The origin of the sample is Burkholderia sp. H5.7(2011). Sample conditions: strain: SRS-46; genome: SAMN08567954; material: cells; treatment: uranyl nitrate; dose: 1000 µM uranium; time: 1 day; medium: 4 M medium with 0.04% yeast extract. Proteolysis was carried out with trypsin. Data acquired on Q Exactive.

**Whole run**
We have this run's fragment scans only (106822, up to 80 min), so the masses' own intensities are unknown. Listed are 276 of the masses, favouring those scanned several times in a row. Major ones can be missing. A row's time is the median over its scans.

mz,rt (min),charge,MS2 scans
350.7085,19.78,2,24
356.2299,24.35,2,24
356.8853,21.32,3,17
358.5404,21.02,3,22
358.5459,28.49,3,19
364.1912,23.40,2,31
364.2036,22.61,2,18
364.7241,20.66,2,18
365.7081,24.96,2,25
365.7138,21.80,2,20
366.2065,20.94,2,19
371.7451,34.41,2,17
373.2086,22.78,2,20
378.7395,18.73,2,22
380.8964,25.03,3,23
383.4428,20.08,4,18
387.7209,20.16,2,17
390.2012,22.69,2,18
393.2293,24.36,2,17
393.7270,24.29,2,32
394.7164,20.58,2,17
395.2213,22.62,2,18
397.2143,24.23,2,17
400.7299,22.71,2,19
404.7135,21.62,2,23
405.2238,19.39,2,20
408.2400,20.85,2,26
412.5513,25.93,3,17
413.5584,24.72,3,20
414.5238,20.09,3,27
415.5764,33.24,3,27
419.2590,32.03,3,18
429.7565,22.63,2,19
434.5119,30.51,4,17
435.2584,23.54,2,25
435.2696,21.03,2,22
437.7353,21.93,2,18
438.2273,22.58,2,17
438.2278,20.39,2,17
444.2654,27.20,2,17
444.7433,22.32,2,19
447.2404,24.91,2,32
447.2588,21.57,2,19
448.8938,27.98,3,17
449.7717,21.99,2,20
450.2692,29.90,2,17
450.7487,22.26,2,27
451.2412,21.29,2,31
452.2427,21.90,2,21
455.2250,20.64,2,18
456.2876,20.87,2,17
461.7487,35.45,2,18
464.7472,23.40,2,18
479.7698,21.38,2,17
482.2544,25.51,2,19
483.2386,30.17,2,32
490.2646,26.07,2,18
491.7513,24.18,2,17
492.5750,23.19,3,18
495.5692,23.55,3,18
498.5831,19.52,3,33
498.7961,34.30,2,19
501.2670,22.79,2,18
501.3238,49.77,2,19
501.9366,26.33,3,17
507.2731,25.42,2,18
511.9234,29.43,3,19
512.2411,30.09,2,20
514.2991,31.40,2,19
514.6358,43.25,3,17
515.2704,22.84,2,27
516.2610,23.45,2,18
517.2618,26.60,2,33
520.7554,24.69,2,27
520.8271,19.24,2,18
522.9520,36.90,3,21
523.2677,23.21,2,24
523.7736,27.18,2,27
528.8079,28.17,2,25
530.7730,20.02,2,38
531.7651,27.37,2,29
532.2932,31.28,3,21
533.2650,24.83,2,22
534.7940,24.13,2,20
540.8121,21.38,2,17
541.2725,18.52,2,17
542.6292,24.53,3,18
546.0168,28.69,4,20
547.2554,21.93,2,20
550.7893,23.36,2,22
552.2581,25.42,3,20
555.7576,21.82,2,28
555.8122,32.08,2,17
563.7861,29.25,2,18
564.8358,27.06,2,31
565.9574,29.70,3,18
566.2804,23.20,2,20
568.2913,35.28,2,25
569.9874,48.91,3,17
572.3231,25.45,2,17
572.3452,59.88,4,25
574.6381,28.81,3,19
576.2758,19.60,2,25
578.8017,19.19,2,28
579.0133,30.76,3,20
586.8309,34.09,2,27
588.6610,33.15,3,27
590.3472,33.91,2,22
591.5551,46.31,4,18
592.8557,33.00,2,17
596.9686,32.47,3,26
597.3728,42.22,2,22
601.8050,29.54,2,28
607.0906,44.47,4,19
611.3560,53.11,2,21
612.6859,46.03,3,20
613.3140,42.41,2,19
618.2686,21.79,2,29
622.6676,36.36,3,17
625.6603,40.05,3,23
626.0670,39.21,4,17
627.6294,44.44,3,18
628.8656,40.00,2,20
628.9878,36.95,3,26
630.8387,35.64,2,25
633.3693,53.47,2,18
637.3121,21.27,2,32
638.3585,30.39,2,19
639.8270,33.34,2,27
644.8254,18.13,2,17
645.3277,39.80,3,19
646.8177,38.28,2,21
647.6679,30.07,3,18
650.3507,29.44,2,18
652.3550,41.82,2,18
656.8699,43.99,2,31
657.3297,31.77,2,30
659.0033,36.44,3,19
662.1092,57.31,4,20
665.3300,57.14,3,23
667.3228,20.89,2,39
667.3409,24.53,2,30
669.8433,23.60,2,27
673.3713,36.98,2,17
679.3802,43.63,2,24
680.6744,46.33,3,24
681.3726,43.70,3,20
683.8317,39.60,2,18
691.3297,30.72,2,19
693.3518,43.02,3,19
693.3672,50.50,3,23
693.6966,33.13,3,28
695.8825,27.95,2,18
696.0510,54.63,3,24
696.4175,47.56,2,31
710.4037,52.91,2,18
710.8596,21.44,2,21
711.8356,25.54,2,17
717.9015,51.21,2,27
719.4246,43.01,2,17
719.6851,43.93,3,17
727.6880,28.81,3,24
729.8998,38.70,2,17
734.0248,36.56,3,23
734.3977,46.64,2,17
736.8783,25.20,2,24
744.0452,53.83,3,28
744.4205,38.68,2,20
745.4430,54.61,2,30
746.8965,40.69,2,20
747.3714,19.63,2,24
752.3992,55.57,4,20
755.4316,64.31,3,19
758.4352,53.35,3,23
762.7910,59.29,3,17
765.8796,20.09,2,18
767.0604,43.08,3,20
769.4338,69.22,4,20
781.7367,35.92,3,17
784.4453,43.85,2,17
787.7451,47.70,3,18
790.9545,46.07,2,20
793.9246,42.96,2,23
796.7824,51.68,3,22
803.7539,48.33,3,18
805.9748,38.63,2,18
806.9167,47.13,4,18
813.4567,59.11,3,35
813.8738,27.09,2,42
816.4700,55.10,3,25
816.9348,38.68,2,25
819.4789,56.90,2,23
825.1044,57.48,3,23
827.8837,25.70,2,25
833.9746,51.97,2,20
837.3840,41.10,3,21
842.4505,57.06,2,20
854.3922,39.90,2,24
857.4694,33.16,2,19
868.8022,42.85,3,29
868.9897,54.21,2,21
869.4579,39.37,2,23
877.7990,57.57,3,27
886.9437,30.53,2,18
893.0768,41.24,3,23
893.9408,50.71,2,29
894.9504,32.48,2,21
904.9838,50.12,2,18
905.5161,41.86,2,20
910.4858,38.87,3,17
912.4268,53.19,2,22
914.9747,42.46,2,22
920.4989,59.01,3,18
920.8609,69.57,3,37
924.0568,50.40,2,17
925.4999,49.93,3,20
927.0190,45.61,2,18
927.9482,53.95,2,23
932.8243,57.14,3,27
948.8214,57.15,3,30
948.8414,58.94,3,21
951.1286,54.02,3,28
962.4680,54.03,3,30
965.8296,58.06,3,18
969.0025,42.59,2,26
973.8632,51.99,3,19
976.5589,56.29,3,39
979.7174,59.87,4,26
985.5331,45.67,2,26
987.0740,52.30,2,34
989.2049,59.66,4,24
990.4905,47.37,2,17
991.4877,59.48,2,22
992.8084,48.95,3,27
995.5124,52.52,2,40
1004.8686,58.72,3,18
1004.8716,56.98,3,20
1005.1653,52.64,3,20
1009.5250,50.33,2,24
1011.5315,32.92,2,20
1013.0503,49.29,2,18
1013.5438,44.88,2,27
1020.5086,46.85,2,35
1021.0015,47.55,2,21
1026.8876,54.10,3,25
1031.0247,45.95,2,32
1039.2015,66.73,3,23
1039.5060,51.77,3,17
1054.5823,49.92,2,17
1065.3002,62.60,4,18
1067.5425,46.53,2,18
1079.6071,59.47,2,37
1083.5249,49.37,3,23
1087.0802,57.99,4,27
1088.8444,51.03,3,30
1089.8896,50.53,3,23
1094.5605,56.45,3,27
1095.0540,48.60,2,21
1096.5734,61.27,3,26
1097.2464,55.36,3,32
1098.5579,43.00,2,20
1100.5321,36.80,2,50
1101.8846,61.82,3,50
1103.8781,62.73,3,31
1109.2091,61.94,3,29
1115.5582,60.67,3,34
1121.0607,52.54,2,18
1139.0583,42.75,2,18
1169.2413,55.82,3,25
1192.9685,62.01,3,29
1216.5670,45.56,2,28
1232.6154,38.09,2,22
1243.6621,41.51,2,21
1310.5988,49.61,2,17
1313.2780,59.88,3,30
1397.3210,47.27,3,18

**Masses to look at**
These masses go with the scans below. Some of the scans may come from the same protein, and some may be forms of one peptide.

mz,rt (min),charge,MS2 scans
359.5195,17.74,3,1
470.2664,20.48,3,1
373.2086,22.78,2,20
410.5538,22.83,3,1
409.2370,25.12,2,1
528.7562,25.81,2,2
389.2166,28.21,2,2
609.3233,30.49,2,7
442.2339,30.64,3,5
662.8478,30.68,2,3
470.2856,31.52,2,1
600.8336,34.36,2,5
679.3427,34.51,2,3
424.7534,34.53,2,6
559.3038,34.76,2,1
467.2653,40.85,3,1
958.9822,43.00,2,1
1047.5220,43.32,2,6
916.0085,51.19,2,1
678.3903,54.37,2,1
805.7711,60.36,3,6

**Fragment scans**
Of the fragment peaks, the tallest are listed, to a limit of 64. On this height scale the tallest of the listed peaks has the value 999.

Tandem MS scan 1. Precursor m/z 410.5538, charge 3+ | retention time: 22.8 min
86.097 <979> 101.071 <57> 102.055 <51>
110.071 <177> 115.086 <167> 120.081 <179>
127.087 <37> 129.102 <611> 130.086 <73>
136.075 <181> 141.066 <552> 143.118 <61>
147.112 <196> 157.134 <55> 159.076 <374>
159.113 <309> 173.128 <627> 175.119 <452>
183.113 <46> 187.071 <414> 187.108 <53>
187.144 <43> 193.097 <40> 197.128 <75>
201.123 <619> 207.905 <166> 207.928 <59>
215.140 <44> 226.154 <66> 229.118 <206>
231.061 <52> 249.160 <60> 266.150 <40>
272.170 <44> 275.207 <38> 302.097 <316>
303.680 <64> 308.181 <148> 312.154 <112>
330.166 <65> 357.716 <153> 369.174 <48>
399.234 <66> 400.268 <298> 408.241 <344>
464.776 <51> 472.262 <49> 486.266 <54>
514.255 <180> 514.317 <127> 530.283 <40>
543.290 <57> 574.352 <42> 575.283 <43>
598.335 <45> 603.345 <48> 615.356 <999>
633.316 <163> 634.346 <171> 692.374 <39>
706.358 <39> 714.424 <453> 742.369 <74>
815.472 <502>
Peak assignments:
  175.119 y1
  400.268 y3
  615.356 y5
  308.181 y5++
  714.424 y6
  357.716 y6++
  815.472 y7
  408.241 y7++
  464.776 y8++
  187.071 b2
  302.097 b3
  598.335 y5-NH3
  399.234 y7-H2O++
  159.076 a2
  173.128 int TV-CO
  183.113 int TV-H2O
  187.144 int LT-CO
  197.128 int LT-H2O
  201.123 int TV
  215.140 int LT
  226.154 int PK
  229.118 int DL
  231.061 int DD
  312.154 int DLT-H2O
  330.166 int DLT
  86.097 imm L/I
Candidates:
#1 ADDLTVTNPKR (very strong, 99%)
From: Enolase 1 (ENO1, P00924, Saccharomyces cerevisiae), a common contaminant

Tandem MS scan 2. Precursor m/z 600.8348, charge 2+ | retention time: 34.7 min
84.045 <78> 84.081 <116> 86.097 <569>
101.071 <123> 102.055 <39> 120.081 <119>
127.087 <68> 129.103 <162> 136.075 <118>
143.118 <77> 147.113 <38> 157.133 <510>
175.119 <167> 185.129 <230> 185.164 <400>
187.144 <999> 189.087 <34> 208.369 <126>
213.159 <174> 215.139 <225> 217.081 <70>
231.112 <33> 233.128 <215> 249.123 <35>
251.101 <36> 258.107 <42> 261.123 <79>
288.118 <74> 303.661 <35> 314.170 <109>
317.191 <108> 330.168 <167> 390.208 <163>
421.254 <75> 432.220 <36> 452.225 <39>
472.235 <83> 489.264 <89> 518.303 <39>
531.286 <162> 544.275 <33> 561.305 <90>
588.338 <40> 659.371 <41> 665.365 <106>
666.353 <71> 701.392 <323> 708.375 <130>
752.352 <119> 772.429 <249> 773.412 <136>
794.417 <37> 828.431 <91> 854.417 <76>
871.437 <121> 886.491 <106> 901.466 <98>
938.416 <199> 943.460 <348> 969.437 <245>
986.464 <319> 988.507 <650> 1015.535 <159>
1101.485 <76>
Peak assignments:
  147.113 y1
  489.264 y4
  588.338 y5
  659.371 y6
  773.412 y7
  886.491 y8
  1015.535 y9
  185.129 b2
  314.170 b3
  129.103 y1-H2O
  472.235 y4-NH3
  157.133 a2
  84.045 imm E-H2O
  84.081 imm K-NH3
  86.097 imm L/I
  101.071 imm Q
  102.055 imm E
Candidates:
#1 AIELNAVQVDK isolated at M+1 (strong, 95%)
From: Indolepyruvate ferredoxin oxidoreductase (WJ35_10215, A0A108CIH3, Burkholderia ubonensis)

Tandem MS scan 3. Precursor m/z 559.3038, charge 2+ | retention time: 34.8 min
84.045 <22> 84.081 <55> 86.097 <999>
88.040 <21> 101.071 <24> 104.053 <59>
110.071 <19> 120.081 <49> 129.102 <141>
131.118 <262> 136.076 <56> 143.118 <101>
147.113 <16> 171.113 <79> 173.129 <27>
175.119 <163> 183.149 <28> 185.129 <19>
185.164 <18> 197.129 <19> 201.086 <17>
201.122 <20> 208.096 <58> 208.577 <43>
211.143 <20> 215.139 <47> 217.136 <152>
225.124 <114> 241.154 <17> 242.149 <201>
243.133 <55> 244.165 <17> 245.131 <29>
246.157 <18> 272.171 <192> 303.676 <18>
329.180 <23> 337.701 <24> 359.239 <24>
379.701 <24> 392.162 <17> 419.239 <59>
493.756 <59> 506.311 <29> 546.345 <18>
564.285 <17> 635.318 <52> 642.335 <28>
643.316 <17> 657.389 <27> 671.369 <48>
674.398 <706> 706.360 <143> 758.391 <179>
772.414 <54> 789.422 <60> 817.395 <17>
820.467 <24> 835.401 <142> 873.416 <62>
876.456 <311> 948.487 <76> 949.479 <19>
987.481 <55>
Peak assignments:
  175.119 y1
  246.157 y2
  359.239 y3
  506.311 y4
  674.398 y6
  337.701 y6++
  789.422 y7
  876.456 y8
  242.149 b2
  329.180 b3
  987.481 y9-NH3
  493.756 y9-H2O++
  225.124 b2-NH3
  185.129 int LA
  84.045 imm Q-NH3
  86.097 imm L/I
  88.040 imm D
  101.071 imm Q
  120.081 imm F
Candidates:
#1 LQSDPAFLAR (very strong, 99%)
From: Indolepyruvate ferredoxin oxidoreductase (WJ35_10215, A0A108CIH3, Burkholderia ubonensis)

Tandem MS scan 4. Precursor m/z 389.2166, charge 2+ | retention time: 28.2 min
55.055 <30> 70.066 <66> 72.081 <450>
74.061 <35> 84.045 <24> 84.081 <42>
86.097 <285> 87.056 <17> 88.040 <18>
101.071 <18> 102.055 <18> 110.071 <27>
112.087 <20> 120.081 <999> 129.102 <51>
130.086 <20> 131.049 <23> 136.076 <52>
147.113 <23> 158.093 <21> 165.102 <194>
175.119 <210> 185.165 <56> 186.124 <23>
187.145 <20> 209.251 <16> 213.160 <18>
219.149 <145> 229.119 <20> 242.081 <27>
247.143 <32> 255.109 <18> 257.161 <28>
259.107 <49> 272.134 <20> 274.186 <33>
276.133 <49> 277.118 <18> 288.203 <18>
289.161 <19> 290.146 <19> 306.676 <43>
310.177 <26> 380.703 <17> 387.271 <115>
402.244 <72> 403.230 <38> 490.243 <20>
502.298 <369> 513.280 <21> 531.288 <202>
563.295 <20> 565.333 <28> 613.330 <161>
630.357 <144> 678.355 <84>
Peak assignments:
  175.119 y1
  288.203 y2
  387.271 y3
  502.298 y4
  630.357 y6
  276.133 b3
  158.093 y1-NH3
  613.330 y6-NH3
  306.676 y6-H2O++
  380.703 p-NH3++
  185.165 int VI-CO
  213.160 int VI
  72.081 imm V
  86.097 imm L/I
  88.040 imm D
  112.087 imm R-NH3
  120.081 imm F
Candidates:
#1 FGADVIR (weak, 45%)
#2 FGADVLR (weak, 45%)
#3 FVGGEIR (very weak, 5%)
From: Acyl-CoA transferase (WT26_02905, A0A1B4PM44, Burkholderia cepacia)

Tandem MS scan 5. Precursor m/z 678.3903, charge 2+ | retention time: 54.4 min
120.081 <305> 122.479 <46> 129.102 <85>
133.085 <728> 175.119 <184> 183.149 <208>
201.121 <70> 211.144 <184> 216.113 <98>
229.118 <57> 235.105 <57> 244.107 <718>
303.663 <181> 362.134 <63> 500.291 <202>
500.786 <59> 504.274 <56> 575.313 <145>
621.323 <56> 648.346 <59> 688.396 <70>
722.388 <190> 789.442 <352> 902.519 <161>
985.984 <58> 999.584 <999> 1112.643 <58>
Peak assignments:
  175.119 y1
  504.274 y4
  575.313 y5
  688.396 y6
  789.442 y7
  902.519 y8
  999.584 y9
  500.291 y9++
  244.107 b2
  216.113 a2
  183.149 int LP-CO
  201.121 int SL
  211.144 int LP
Candidates:
#1 GWLPLTLASLER (very strong, 99%)
From: Indolepyruvate ferredoxin oxidoreductase (WJ35_10215, A0A108CIH3, Burkholderia ubonensis)

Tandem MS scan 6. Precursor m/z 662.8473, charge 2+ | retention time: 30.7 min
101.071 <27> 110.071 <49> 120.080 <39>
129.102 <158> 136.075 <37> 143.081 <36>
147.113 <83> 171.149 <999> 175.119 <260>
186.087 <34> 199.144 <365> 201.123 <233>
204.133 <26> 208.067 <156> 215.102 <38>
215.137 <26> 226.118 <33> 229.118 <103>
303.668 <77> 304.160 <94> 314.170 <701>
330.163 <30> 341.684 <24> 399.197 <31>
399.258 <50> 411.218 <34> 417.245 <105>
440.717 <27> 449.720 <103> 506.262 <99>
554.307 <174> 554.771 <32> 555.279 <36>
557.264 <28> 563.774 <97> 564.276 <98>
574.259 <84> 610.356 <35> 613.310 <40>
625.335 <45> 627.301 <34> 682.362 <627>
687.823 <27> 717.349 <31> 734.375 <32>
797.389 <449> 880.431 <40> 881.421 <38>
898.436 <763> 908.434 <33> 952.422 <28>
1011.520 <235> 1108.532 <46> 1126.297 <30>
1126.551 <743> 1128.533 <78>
Peak assignments:
  175.119 y1
  304.160 y2
  417.245 y3
  554.307 y4
  625.335 y5
  682.362 y6
  341.684 y6++
  797.389 y7
  399.197 y7++
  898.436 y8
  449.720 y8++
  1011.520 y9
  506.262 y9++
  1126.551 y10
  563.774 y10++
  613.310 y11++
  199.144 b2
  314.170 b3
  880.431 y8-H2O
  440.717 y8-H2O++
  1108.532 y10-H2O
  554.771 y10-H2O++
  171.149 a2
  201.123 int DL-CO
  215.102 int VD
  215.137 int LT
  229.118 int DL
  330.163 int DLT
  110.071 imm H
  564.276 y10++ isotope
Candidates:
#1 VVDLTDGAHIER (very strong, 99%)
From: Acetolactate synthase small subunit (ilvN, A0AA88Z4H4, Burkholderia cepacia)

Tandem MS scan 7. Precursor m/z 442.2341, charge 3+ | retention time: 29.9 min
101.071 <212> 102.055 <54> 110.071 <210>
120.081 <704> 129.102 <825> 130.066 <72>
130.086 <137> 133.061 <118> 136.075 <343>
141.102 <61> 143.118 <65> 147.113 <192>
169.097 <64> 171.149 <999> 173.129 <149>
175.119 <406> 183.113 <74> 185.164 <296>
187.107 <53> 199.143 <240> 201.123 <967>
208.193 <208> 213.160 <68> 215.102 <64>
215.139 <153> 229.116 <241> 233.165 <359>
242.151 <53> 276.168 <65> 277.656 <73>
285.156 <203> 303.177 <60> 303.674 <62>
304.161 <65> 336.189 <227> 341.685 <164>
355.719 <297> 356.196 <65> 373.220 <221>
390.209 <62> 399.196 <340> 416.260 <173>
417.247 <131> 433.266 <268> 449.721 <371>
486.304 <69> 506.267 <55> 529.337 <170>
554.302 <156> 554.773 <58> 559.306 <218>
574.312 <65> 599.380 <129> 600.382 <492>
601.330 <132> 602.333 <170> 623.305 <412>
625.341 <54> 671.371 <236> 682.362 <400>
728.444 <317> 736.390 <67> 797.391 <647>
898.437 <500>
The same neutral mass as scan 6, at another charge. Recurring here: scan 6's y5, y6, y6++, y7, y7++, y8, y8++ and y9++.
Peak assignments:
  175.119 y1
  304.161 y2
  417.247 y3
  554.302 y4
  277.656 y4++
  625.341 y5
  682.362 y6
  341.685 y6++
  797.391 y7
  399.196 y7++
  898.437 y8
  449.721 y8++
  506.267 y9++
  199.143 b2
  554.773 y10-H2O++
  171.149 a2
  102.055 imm E
  110.071 imm H
Candidates:
#1 VVDLTDGAHIER (very strong, 99%)
From: Acetolactate synthase small subunit (ilvN, A0AA88Z4H4, Burkholderia cepacia)

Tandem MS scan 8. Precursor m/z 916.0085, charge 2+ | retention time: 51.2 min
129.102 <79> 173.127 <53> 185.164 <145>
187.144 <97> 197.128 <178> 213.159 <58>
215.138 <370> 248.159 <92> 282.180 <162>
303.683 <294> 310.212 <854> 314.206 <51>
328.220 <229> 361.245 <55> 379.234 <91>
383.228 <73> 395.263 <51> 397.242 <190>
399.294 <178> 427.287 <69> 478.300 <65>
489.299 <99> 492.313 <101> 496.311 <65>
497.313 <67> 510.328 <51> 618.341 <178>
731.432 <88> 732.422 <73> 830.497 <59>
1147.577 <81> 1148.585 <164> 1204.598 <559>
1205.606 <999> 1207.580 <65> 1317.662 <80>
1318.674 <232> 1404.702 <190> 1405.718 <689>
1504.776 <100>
Peak assignments:
  248.159 y2
  361.245 y3
  489.299 y4
  618.341 y5
  731.432 y6
  830.497 y7
  1147.577 y10
  1204.598 y11
  1317.662 y12
  1404.702 y13
  215.138 b2
  328.220 b3
  427.287 b4
  129.102 y1-H2O
  197.128 b2-H2O
  310.212 b3-H2O
  496.311 b5-H2O
  187.144 a2
  399.294 a4
  185.164 int IV-CO
  213.159 int IV
  314.206 int TIV
Candidates:
#1 LTIVSIGSDDVIEQITK (very strong, 99%)
From: Acetolactate synthase small subunit (ilvN, A0AA88Z4H4, Burkholderia cepacia)

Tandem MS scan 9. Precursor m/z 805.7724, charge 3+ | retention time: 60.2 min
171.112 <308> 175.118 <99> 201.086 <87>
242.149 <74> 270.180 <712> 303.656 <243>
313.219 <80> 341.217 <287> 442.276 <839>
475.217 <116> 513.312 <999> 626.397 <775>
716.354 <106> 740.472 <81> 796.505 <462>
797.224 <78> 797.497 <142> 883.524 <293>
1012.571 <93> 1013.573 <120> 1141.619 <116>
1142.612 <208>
Peak assignments:
  175.118 y1
  442.276 y4
  513.312 y5
  626.397 y6
  796.505 y8
  883.524 y9
  1012.571 y10
  1141.619 y11
  171.112 b2
  270.180 b3
  341.217 b4
  201.086 int AE
  1013.573 y10 isotope
Candidates:
#1 GLVAPVEFIQ[+0.9840]FAEESGLIAPLGR isolated at M+1 (weak, 60%)
#2 GLVAPVEFIQFAEESGLIAPLGR isolated at M+2 (very weak, 30%)
From: RNase II stability modulator (WJ53_34440, A0AB73G724, Burkholderia ubonensis)

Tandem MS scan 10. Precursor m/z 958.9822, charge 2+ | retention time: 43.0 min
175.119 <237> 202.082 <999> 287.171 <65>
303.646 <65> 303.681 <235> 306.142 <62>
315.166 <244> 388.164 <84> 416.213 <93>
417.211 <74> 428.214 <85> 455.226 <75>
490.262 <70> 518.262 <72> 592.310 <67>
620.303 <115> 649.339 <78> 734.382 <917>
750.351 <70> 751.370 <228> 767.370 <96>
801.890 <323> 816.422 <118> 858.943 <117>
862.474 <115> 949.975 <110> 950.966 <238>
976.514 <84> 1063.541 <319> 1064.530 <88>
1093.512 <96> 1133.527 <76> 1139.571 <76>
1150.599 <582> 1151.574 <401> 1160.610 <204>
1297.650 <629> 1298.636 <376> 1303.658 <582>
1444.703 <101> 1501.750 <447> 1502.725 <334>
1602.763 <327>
Peak assignments:
  175.119 y1
  490.262 y4
  734.382 y6
  862.474 y7
  976.514 y8
  1063.541 y9
  1150.599 y10
  1297.650 y11
  649.339 y11++
  1444.703 y12
  1501.750 y13
  751.370 y13++
  416.213 b4
  620.303 b6
  767.370 b7
  455.226 b5-H2O
  750.351 b7-NH3
  592.310 a6
  949.975 p-H2O++
  202.082 int SN
  315.166 int NIS
  417.211 int SSNK
Candidates:
#1 TNISGFFSSNKPFSVER (very strong, 99%)
From: RNase II stability modulator (WJ53_34440, A0AB73G724, Burkholderia ubonensis)

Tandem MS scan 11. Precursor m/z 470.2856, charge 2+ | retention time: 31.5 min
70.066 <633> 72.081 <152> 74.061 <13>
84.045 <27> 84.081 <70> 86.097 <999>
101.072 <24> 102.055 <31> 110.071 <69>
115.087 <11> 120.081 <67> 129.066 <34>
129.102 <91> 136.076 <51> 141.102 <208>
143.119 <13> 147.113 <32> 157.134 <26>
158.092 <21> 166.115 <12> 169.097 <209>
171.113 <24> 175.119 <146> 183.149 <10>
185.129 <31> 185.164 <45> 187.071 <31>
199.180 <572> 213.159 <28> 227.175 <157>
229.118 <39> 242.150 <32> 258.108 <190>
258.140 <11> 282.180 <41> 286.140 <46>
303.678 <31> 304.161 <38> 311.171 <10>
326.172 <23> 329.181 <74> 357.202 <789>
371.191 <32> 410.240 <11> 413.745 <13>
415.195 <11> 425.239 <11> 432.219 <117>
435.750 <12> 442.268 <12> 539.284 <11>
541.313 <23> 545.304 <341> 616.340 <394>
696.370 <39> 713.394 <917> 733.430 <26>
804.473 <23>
Peak assignments:
  175.119 y1
  304.161 y2
  432.219 y3
  545.304 y4
  616.340 y5
  713.394 y6
  357.202 y6++
  413.745 y7++
  227.175 b2
  158.092 y1-NH3
  415.195 y3-NH3
  696.370 y6-NH3
  199.180 a2
  141.102 int PA-CO
  157.134 int AL-CO
  169.097 int PA
  185.129 int AL
  242.150 int LQ
  258.108 int QE
  282.180 int LPA
  371.191 int LQE
  410.240 int PALQ
  539.284 int PALQE
  70.066 imm P
  84.045 imm E-H2O
  86.097 imm L/I
  101.072 imm Q
  102.055 imm E
Candidates:
#1 ILPALQER (very strong, 99%)
From: Pyridine nucleotide-disulfide oxidoreductase family protein (DM43_1354, A0AA89CBH6, Burkholderia cepacia)

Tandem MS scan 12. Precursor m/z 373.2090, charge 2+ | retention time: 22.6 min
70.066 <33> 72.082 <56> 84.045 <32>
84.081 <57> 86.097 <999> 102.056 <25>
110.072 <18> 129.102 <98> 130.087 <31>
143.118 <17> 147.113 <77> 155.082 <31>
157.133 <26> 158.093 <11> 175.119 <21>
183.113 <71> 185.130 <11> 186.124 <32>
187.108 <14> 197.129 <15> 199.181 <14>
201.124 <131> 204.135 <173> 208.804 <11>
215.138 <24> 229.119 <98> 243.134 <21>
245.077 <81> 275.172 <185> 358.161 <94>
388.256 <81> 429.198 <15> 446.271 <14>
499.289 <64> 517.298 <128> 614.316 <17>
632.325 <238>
Peak assignments:
  147.113 y1
  388.256 y4
  517.298 y5
  632.325 y6
  229.119 b2
  358.161 b3
  429.198 b4
  129.102 y1-H2O
  130.087 y1-NH3
  499.289 y5-H2O
  614.316 y6-H2O
  201.124 a2
  245.077 int DE
  84.045 imm E-H2O
  84.081 imm K-NH3
  86.097 imm L/I
  102.056 imm E
Candidates:
#1 LDEAGLK (strong, 85%)
#2 LDEALGK (very weak, 15%)
From: RNase II stability modulator (WJ53_34440, A0AB73G724, Burkholderia ubonensis)

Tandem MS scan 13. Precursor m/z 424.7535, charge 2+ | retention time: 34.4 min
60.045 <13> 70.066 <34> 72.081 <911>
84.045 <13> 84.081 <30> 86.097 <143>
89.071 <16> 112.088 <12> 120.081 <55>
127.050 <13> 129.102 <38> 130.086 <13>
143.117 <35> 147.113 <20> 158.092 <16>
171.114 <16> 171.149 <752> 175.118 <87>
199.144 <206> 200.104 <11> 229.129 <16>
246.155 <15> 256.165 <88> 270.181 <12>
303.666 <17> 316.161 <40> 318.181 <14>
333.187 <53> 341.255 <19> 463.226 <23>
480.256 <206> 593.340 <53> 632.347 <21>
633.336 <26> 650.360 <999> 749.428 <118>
Peak assignments:
  175.118 y1
  246.155 y2
  333.187 y3
  480.256 y4
  593.340 y5
  650.360 y6
  749.428 y7
  199.144 b2
  256.165 b3
  158.092 y1-NH3
  229.129 y2-NH3
  316.161 y3-NH3
  463.226 y4-NH3
  632.347 y6-H2O
  633.336 y6-NH3
  171.149 a2
  143.117 int GL-CO
  171.114 int GL
  270.181 int VGL
  318.181 int GLF
  60.045 imm S
  72.081 imm V
  86.097 imm L/I
  112.088 imm R-NH3
  120.081 imm F
Candidates:
#1 VVGLFSAR (very strong, 99%)
From: Acetolactate synthase small subunit (ilvN, A0AA88Z4H4, Burkholderia cepacia)

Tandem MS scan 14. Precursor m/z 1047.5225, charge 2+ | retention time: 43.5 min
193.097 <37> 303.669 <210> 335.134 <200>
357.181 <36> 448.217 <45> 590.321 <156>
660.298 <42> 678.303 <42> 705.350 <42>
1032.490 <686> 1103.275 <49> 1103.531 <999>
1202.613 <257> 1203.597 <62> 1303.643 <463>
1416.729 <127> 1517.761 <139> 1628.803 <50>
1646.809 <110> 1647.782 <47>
Peak assignments:
  590.321 y5
  705.350 y6
  1032.490 y9
  1103.531 y10
  1202.613 y11
  1303.643 y12
  1416.729 y13
  1517.761 y14
  1646.809 y15
  335.134 b3
  448.217 b4
  678.303 b6
  1628.803 y15-H2O
  660.298 b6-H2O
  193.097 a2
Candidates:
#1 GYNIETLTVAPTEDQSLSR (very strong, 99%)
From: Acetolactate synthase small subunit (ilvN, A0AA88Z4H4, Burkholderia cepacia)

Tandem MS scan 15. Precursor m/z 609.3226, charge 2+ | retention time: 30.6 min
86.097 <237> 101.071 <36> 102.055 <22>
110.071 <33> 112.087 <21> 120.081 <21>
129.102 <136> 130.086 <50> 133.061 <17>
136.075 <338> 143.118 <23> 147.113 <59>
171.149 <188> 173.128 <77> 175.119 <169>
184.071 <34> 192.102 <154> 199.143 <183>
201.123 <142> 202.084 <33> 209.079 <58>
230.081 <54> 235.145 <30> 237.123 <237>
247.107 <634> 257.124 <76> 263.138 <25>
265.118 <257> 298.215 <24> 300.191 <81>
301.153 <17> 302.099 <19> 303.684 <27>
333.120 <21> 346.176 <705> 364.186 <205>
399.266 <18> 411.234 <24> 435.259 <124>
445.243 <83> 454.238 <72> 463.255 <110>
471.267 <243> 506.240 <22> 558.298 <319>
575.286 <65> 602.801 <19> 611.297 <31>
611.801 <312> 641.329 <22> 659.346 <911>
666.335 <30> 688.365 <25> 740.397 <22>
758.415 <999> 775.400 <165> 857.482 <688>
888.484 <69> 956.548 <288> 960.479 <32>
Peak assignments: -
Candidates: unassigned

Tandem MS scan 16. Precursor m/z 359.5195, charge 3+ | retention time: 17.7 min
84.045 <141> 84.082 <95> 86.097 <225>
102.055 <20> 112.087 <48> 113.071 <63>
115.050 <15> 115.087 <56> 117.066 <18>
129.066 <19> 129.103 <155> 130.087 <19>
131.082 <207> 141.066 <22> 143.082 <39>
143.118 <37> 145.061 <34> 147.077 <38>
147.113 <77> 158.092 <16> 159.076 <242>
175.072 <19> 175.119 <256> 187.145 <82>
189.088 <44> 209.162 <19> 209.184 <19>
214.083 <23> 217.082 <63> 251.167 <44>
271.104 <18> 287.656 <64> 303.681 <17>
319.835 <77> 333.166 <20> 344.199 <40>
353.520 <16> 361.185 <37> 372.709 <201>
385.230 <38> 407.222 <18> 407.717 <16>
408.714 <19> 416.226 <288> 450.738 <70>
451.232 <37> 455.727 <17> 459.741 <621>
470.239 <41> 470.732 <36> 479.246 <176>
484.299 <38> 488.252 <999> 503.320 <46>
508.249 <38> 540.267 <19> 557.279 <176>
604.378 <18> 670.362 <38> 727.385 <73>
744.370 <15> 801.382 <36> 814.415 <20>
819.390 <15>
Peak assignments:
  175.119 y1
  361.185 y3
  287.656 y5++
  344.199 y6++
  372.709 y7++
  416.226 y8++
  459.741 y9++
  488.252 y10++
  159.076 b2
  158.092 y1-NH3
  557.279 y5-NH3
  670.362 y6-NH3
  727.385 y7-NH3
  814.415 y8-NH3
  407.222 y8-H2O++
  407.717 y8-NH3++
  450.738 y9-H2O++
  451.232 y9-NH3++
  479.246 y10-H2O++
  141.066 b2-H2O
  131.082 a2
  353.520 p-H2O+++
  117.066 int GS-CO
  145.061 int GS
  147.077 int SS-CO
  175.072 int SS
  84.045 imm E-H2O
  86.097 imm L/I
  102.055 imm E
  112.087 imm R-NH3
Candidates:
#1 TGSSGIGRGER (very strong, 99%)
From: Acetolactate synthase small subunit (ilvN, A0AA88Z4H4, Burkholderia cepacia)

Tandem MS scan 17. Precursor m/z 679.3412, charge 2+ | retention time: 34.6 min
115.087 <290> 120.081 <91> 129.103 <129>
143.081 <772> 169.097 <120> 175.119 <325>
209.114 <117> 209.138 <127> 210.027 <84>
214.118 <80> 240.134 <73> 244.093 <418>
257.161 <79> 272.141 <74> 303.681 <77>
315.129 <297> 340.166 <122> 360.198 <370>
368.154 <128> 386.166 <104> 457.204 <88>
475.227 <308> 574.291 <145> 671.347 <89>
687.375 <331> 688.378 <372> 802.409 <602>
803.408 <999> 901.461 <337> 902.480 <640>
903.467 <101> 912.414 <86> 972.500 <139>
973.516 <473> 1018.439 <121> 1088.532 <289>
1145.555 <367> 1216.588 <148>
Peak assignments:
  175.119 y1
  360.198 y3
  475.227 y4
  574.291 y5
  687.375 y6
  802.409 y7
  901.461 y8
  972.500 y9
  143.081 b2
  214.118 b3
  386.166 b5
  457.204 b6
  368.154 b5-H2O
  115.087 a2
  244.093 int AGD
  315.129 int AAGD
Candidates:
#1 AAAGDAVDLVDANR (very strong, 99%)
From: Indolepyruvate ferredoxin oxidoreductase (WJ35_10215, A0A108CIH3, Burkholderia ubonensis)

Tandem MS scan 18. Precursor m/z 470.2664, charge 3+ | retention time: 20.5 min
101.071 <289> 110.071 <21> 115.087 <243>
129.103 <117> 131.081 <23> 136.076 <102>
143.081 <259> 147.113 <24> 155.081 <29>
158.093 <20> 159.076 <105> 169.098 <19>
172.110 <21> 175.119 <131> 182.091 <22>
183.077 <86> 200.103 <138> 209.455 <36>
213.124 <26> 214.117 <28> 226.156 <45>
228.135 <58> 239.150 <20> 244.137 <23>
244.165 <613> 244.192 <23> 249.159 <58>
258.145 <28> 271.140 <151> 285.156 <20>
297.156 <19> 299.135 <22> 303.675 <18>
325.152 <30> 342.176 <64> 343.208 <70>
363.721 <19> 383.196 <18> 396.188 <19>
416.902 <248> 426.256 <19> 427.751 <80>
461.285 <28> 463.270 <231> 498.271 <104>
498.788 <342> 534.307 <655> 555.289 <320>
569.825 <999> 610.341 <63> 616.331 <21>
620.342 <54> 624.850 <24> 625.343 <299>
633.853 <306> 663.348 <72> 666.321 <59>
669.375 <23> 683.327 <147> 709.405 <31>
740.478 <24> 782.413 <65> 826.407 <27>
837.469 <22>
Peak assignments: -
Candidates: no peptide assigned

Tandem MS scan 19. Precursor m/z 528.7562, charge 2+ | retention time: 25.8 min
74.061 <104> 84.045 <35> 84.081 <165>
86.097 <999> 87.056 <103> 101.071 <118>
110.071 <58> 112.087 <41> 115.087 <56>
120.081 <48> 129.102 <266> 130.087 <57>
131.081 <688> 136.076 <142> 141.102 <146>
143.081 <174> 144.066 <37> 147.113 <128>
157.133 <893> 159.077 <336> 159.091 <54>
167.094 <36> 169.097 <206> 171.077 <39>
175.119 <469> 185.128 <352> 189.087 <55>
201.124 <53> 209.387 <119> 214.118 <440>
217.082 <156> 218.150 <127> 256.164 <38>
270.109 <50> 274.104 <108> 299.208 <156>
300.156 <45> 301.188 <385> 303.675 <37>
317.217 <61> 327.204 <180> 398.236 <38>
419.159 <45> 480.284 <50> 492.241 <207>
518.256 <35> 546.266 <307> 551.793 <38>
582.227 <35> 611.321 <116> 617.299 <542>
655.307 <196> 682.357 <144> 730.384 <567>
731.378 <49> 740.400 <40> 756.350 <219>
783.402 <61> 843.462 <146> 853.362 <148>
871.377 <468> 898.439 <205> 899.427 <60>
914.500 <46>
Peak assignments:
  147.113 y1
  218.150 y2
  317.217 y3
  480.284 y4
  611.321 y5
  682.357 y6
  783.402 y7
  898.439 y8
  159.077 b2
  274.104 b3
  129.102 y1-H2O
  130.087 y1-NH3
  201.124 y2-NH3
  299.208 y3-H2O
  131.081 a2
  74.061 imm T
  84.081 imm K-NH3
  136.076 imm Y
Candidates:
#1 SADTAMYVAK (very strong, 99%)
From: RNase II stability modulator (WJ53_34440, A0AB73G724, Burkholderia ubonensis)
Probable second peptide in the scan: AAAIIAGANER (2+, m/z 528.79): b2 143.081, y1 175.119, b3 214.118, b4 327.204, y5 546.266, y6 617.299, y7 730.384, y9 914.500

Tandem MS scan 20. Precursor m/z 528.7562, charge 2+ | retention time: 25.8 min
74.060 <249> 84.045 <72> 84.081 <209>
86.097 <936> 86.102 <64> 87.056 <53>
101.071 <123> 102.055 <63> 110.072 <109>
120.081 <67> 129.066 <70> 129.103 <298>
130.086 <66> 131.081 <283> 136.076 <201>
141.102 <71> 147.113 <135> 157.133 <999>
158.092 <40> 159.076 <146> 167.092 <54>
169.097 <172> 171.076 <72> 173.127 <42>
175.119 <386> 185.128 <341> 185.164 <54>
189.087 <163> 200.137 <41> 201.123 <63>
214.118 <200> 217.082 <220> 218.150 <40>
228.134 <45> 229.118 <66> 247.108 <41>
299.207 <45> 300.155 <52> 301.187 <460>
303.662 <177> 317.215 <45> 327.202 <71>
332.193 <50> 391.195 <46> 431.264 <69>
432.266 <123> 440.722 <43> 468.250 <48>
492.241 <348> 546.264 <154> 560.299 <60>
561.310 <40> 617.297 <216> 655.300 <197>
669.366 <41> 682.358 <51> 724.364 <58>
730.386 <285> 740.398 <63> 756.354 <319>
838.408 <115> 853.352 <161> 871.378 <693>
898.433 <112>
The same precursor as scan 19 and at about the same time. Shared peaks include that scan's b2, y1, y2, y3, y6 and y8.
Peak assignments:
  147.113 y1
  218.150 y2
  317.215 y3
  682.358 y6
  898.433 y8
  159.076 b2
  129.103 y1-H2O
  130.086 y1-NH3
  200.137 y2-H2O
  201.123 y2-NH3
  299.207 y3-H2O
  131.081 a2
  74.060 imm T
  84.081 imm K-NH3
  136.076 imm Y
Candidates:
#1 SADTAMYVAK (strong, 90%)
From: RNase II stability modulator (WJ53_34440, A0AB73G724, Burkholderia ubonensis)
Probable second peptide in the scan: AAAIIAGANER (2+, m/z 528.79): y1 175.119, b3 214.118, b4 327.202, y5 546.264, y6 617.297, y7 730.386

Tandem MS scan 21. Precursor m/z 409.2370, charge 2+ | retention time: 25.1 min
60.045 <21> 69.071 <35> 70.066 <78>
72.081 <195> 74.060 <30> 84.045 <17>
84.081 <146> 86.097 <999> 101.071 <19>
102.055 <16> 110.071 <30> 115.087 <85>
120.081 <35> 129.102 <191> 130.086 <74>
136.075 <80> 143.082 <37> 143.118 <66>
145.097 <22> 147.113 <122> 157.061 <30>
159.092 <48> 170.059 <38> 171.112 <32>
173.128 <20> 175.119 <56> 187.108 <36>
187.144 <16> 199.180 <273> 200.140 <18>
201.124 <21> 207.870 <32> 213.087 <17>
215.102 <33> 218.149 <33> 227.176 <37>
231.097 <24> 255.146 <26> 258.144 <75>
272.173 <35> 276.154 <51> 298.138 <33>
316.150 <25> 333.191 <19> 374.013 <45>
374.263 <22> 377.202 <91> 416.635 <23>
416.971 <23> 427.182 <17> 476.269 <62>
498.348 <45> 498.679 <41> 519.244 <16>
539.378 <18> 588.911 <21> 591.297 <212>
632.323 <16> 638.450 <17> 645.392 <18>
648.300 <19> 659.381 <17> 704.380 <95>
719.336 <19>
Peak assignments:
  147.113 y1
  276.154 y2
  377.202 y3
  476.269 y4
  591.297 y5
  704.380 y6
  227.176 b2
  129.102 y1-H2O
  130.086 y1-NH3
  258.144 y2-H2O
  199.180 a2
  173.128 int VT-CO
  187.108 int DV-CO
  201.124 int VT
  213.087 int TE-H2O
  215.102 int DV
  231.097 int TE
  298.138 int DVT-H2O
  316.150 int DVT
  72.081 imm V
  74.060 imm T
  84.045 imm E-H2O
  84.081 imm K-NH3
  86.097 imm L/I
  102.055 imm E
Candidates:
#1 IIDVTEK (very strong, 99%)
From: Acetolactate synthase small subunit (ilvN, A0AA88Z4H4, Burkholderia cepacia)

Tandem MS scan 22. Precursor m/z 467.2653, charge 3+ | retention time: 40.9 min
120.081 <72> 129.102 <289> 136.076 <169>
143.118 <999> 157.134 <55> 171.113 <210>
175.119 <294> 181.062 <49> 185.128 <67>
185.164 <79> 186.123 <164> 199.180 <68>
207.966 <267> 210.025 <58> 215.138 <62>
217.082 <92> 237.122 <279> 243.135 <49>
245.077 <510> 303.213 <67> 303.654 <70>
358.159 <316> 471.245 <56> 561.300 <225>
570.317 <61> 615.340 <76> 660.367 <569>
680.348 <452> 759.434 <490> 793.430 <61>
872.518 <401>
Peak assignments:
  175.119 y1
  303.213 y2
  561.300 y4
  660.367 y5
  759.434 y6
  872.518 y7
  615.340 y10++
  171.113 b2
  143.118 a2
  215.138 int EI-CO
  217.082 int DE-CO
  243.135 int EI
  245.077 int DE
  358.159 int LDE
  471.245 int LDEI
Candidates:
#1 GLDEILVVEEKR (very strong, 99%)
From: Indolepyruvate ferredoxin oxidoreductase (WJ35_10215, A0A108CIH3, Burkholderia ubonensis)

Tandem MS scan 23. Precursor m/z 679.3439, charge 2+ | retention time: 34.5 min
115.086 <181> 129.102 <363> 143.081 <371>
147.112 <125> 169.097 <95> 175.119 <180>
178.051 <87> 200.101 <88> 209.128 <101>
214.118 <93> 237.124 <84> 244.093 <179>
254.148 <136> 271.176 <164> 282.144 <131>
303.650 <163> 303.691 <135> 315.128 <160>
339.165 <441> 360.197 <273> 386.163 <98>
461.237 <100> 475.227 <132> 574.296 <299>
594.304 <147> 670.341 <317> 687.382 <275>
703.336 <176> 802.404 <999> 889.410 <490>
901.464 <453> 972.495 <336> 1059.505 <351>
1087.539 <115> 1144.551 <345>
The same precursor as scan 17 and at about the same time. Shared peaks include scan 17's y1, y3, y4, y5, y6, y7, y8 and y9.
Peak assignments:
  175.119 y1
  360.197 y3
  475.227 y4
  574.296 y5
  687.382 y6
  802.404 y7
  901.464 y8
  972.495 y9
  1087.539 y10
  1144.551 y11
  143.081 b2
  214.118 b3
  386.163 b5
  115.086 a2
  670.341 p-H2O++
  200.101 int AAG
  244.093 int AGD
  315.128 int AAGD
Candidates:
#1 AAAGDAVDLVDANR (very strong, 99%)
From: Indolepyruvate ferredoxin oxidoreductase (WJ35_10215, A0A108CIH3, Burkholderia ubonensis)

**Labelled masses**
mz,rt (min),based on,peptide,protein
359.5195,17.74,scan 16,TGSSGIGRGER,ilvN
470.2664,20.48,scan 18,unlabelled,-
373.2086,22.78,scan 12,LDEAGLK,RNase II stability modulator (A0AB73G724)
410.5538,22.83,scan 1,ADDLTVTNPKR,"ENO1 of Saccharomyces cerevisiae, a contaminant"
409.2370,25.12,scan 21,IIDVTEK,ilvN
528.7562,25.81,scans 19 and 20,SADTAMYVAK,RNase II stability modulator (A0AB73G724)
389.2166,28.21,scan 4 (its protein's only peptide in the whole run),FGADVIR (I or L uncertain),Acyl-CoA transferase (A0A1B4PM44) (rests on one peptide)
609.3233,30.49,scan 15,unlabelled,-
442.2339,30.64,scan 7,VVDLTDGAHIER,ilvN
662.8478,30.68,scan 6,VVDLTDGAHIER,ilvN
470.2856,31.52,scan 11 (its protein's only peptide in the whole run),ILPALQER,Pyridine nucleotide-disulfide oxidoreductase family protein (A0AA89CBH6) (rests on one peptide)
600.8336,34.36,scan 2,AIELNAVQVDK isolated at M+1,Indolepyruvate ferredoxin oxidoreductase (A0A108CIH3)
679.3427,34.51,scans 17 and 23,AAAGDAVDLVDANR,Indolepyruvate ferredoxin oxidoreductase (A0A108CIH3)
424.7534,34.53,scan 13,VVGLFSAR,ilvN
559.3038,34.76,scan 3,LQSDPAFLAR,Indolepyruvate ferredoxin oxidoreductase (A0A108CIH3)
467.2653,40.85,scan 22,GLDEILVVEEKR,Indolepyruvate ferredoxin oxidoreductase (A0A108CIH3)
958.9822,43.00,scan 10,TNISGFFSSNKPFSVER,RNase II stability modulator (A0AB73G724)
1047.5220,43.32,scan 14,GYNIETLTVAPTEDQSLSR,ilvN
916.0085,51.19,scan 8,LTIVSIGSDDVIEQITK,ilvN
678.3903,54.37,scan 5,GWLPLTLASLER,Indolepyruvate ferredoxin oxidoreductase (A0A108CIH3)
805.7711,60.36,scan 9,GLVAPVEFIQ[+0.9840]FAEESGLIAPLGR isolated at M+1 (uncertain),RNase II stability modulator (A0AB73G724)

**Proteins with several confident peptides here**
- Scans 2, 3, 5, 17, 22 and 23: 5 peptides of Indolepyruvate ferredoxin oxidoreductase (WJ35_10215, A0A108CIH3, Burkholderia ubonensis). These scans cover residues 345-356, 873-886, 910-932 and 1045-1054 of its 1196 residues.
- Scans 6, 7, 8, 13, 14, 16 and 21: 6 peptides of Acetolactate synthase small subunit (ilvN, A0AA88Z4H4, Burkholderia cepacia). These scans cover residues 19-62, 73-84, 112-118 and 149-159 of its 163 residues.
- Scans 9, 10, 12, 19 and 20: 4 peptides of RNase II stability modulator (WJ53_34440, A0AB73G724, Burkholderia ubonensis). These scans cover residues 170-186, 378-387, 454-476 and 520-526 of its 667 residues.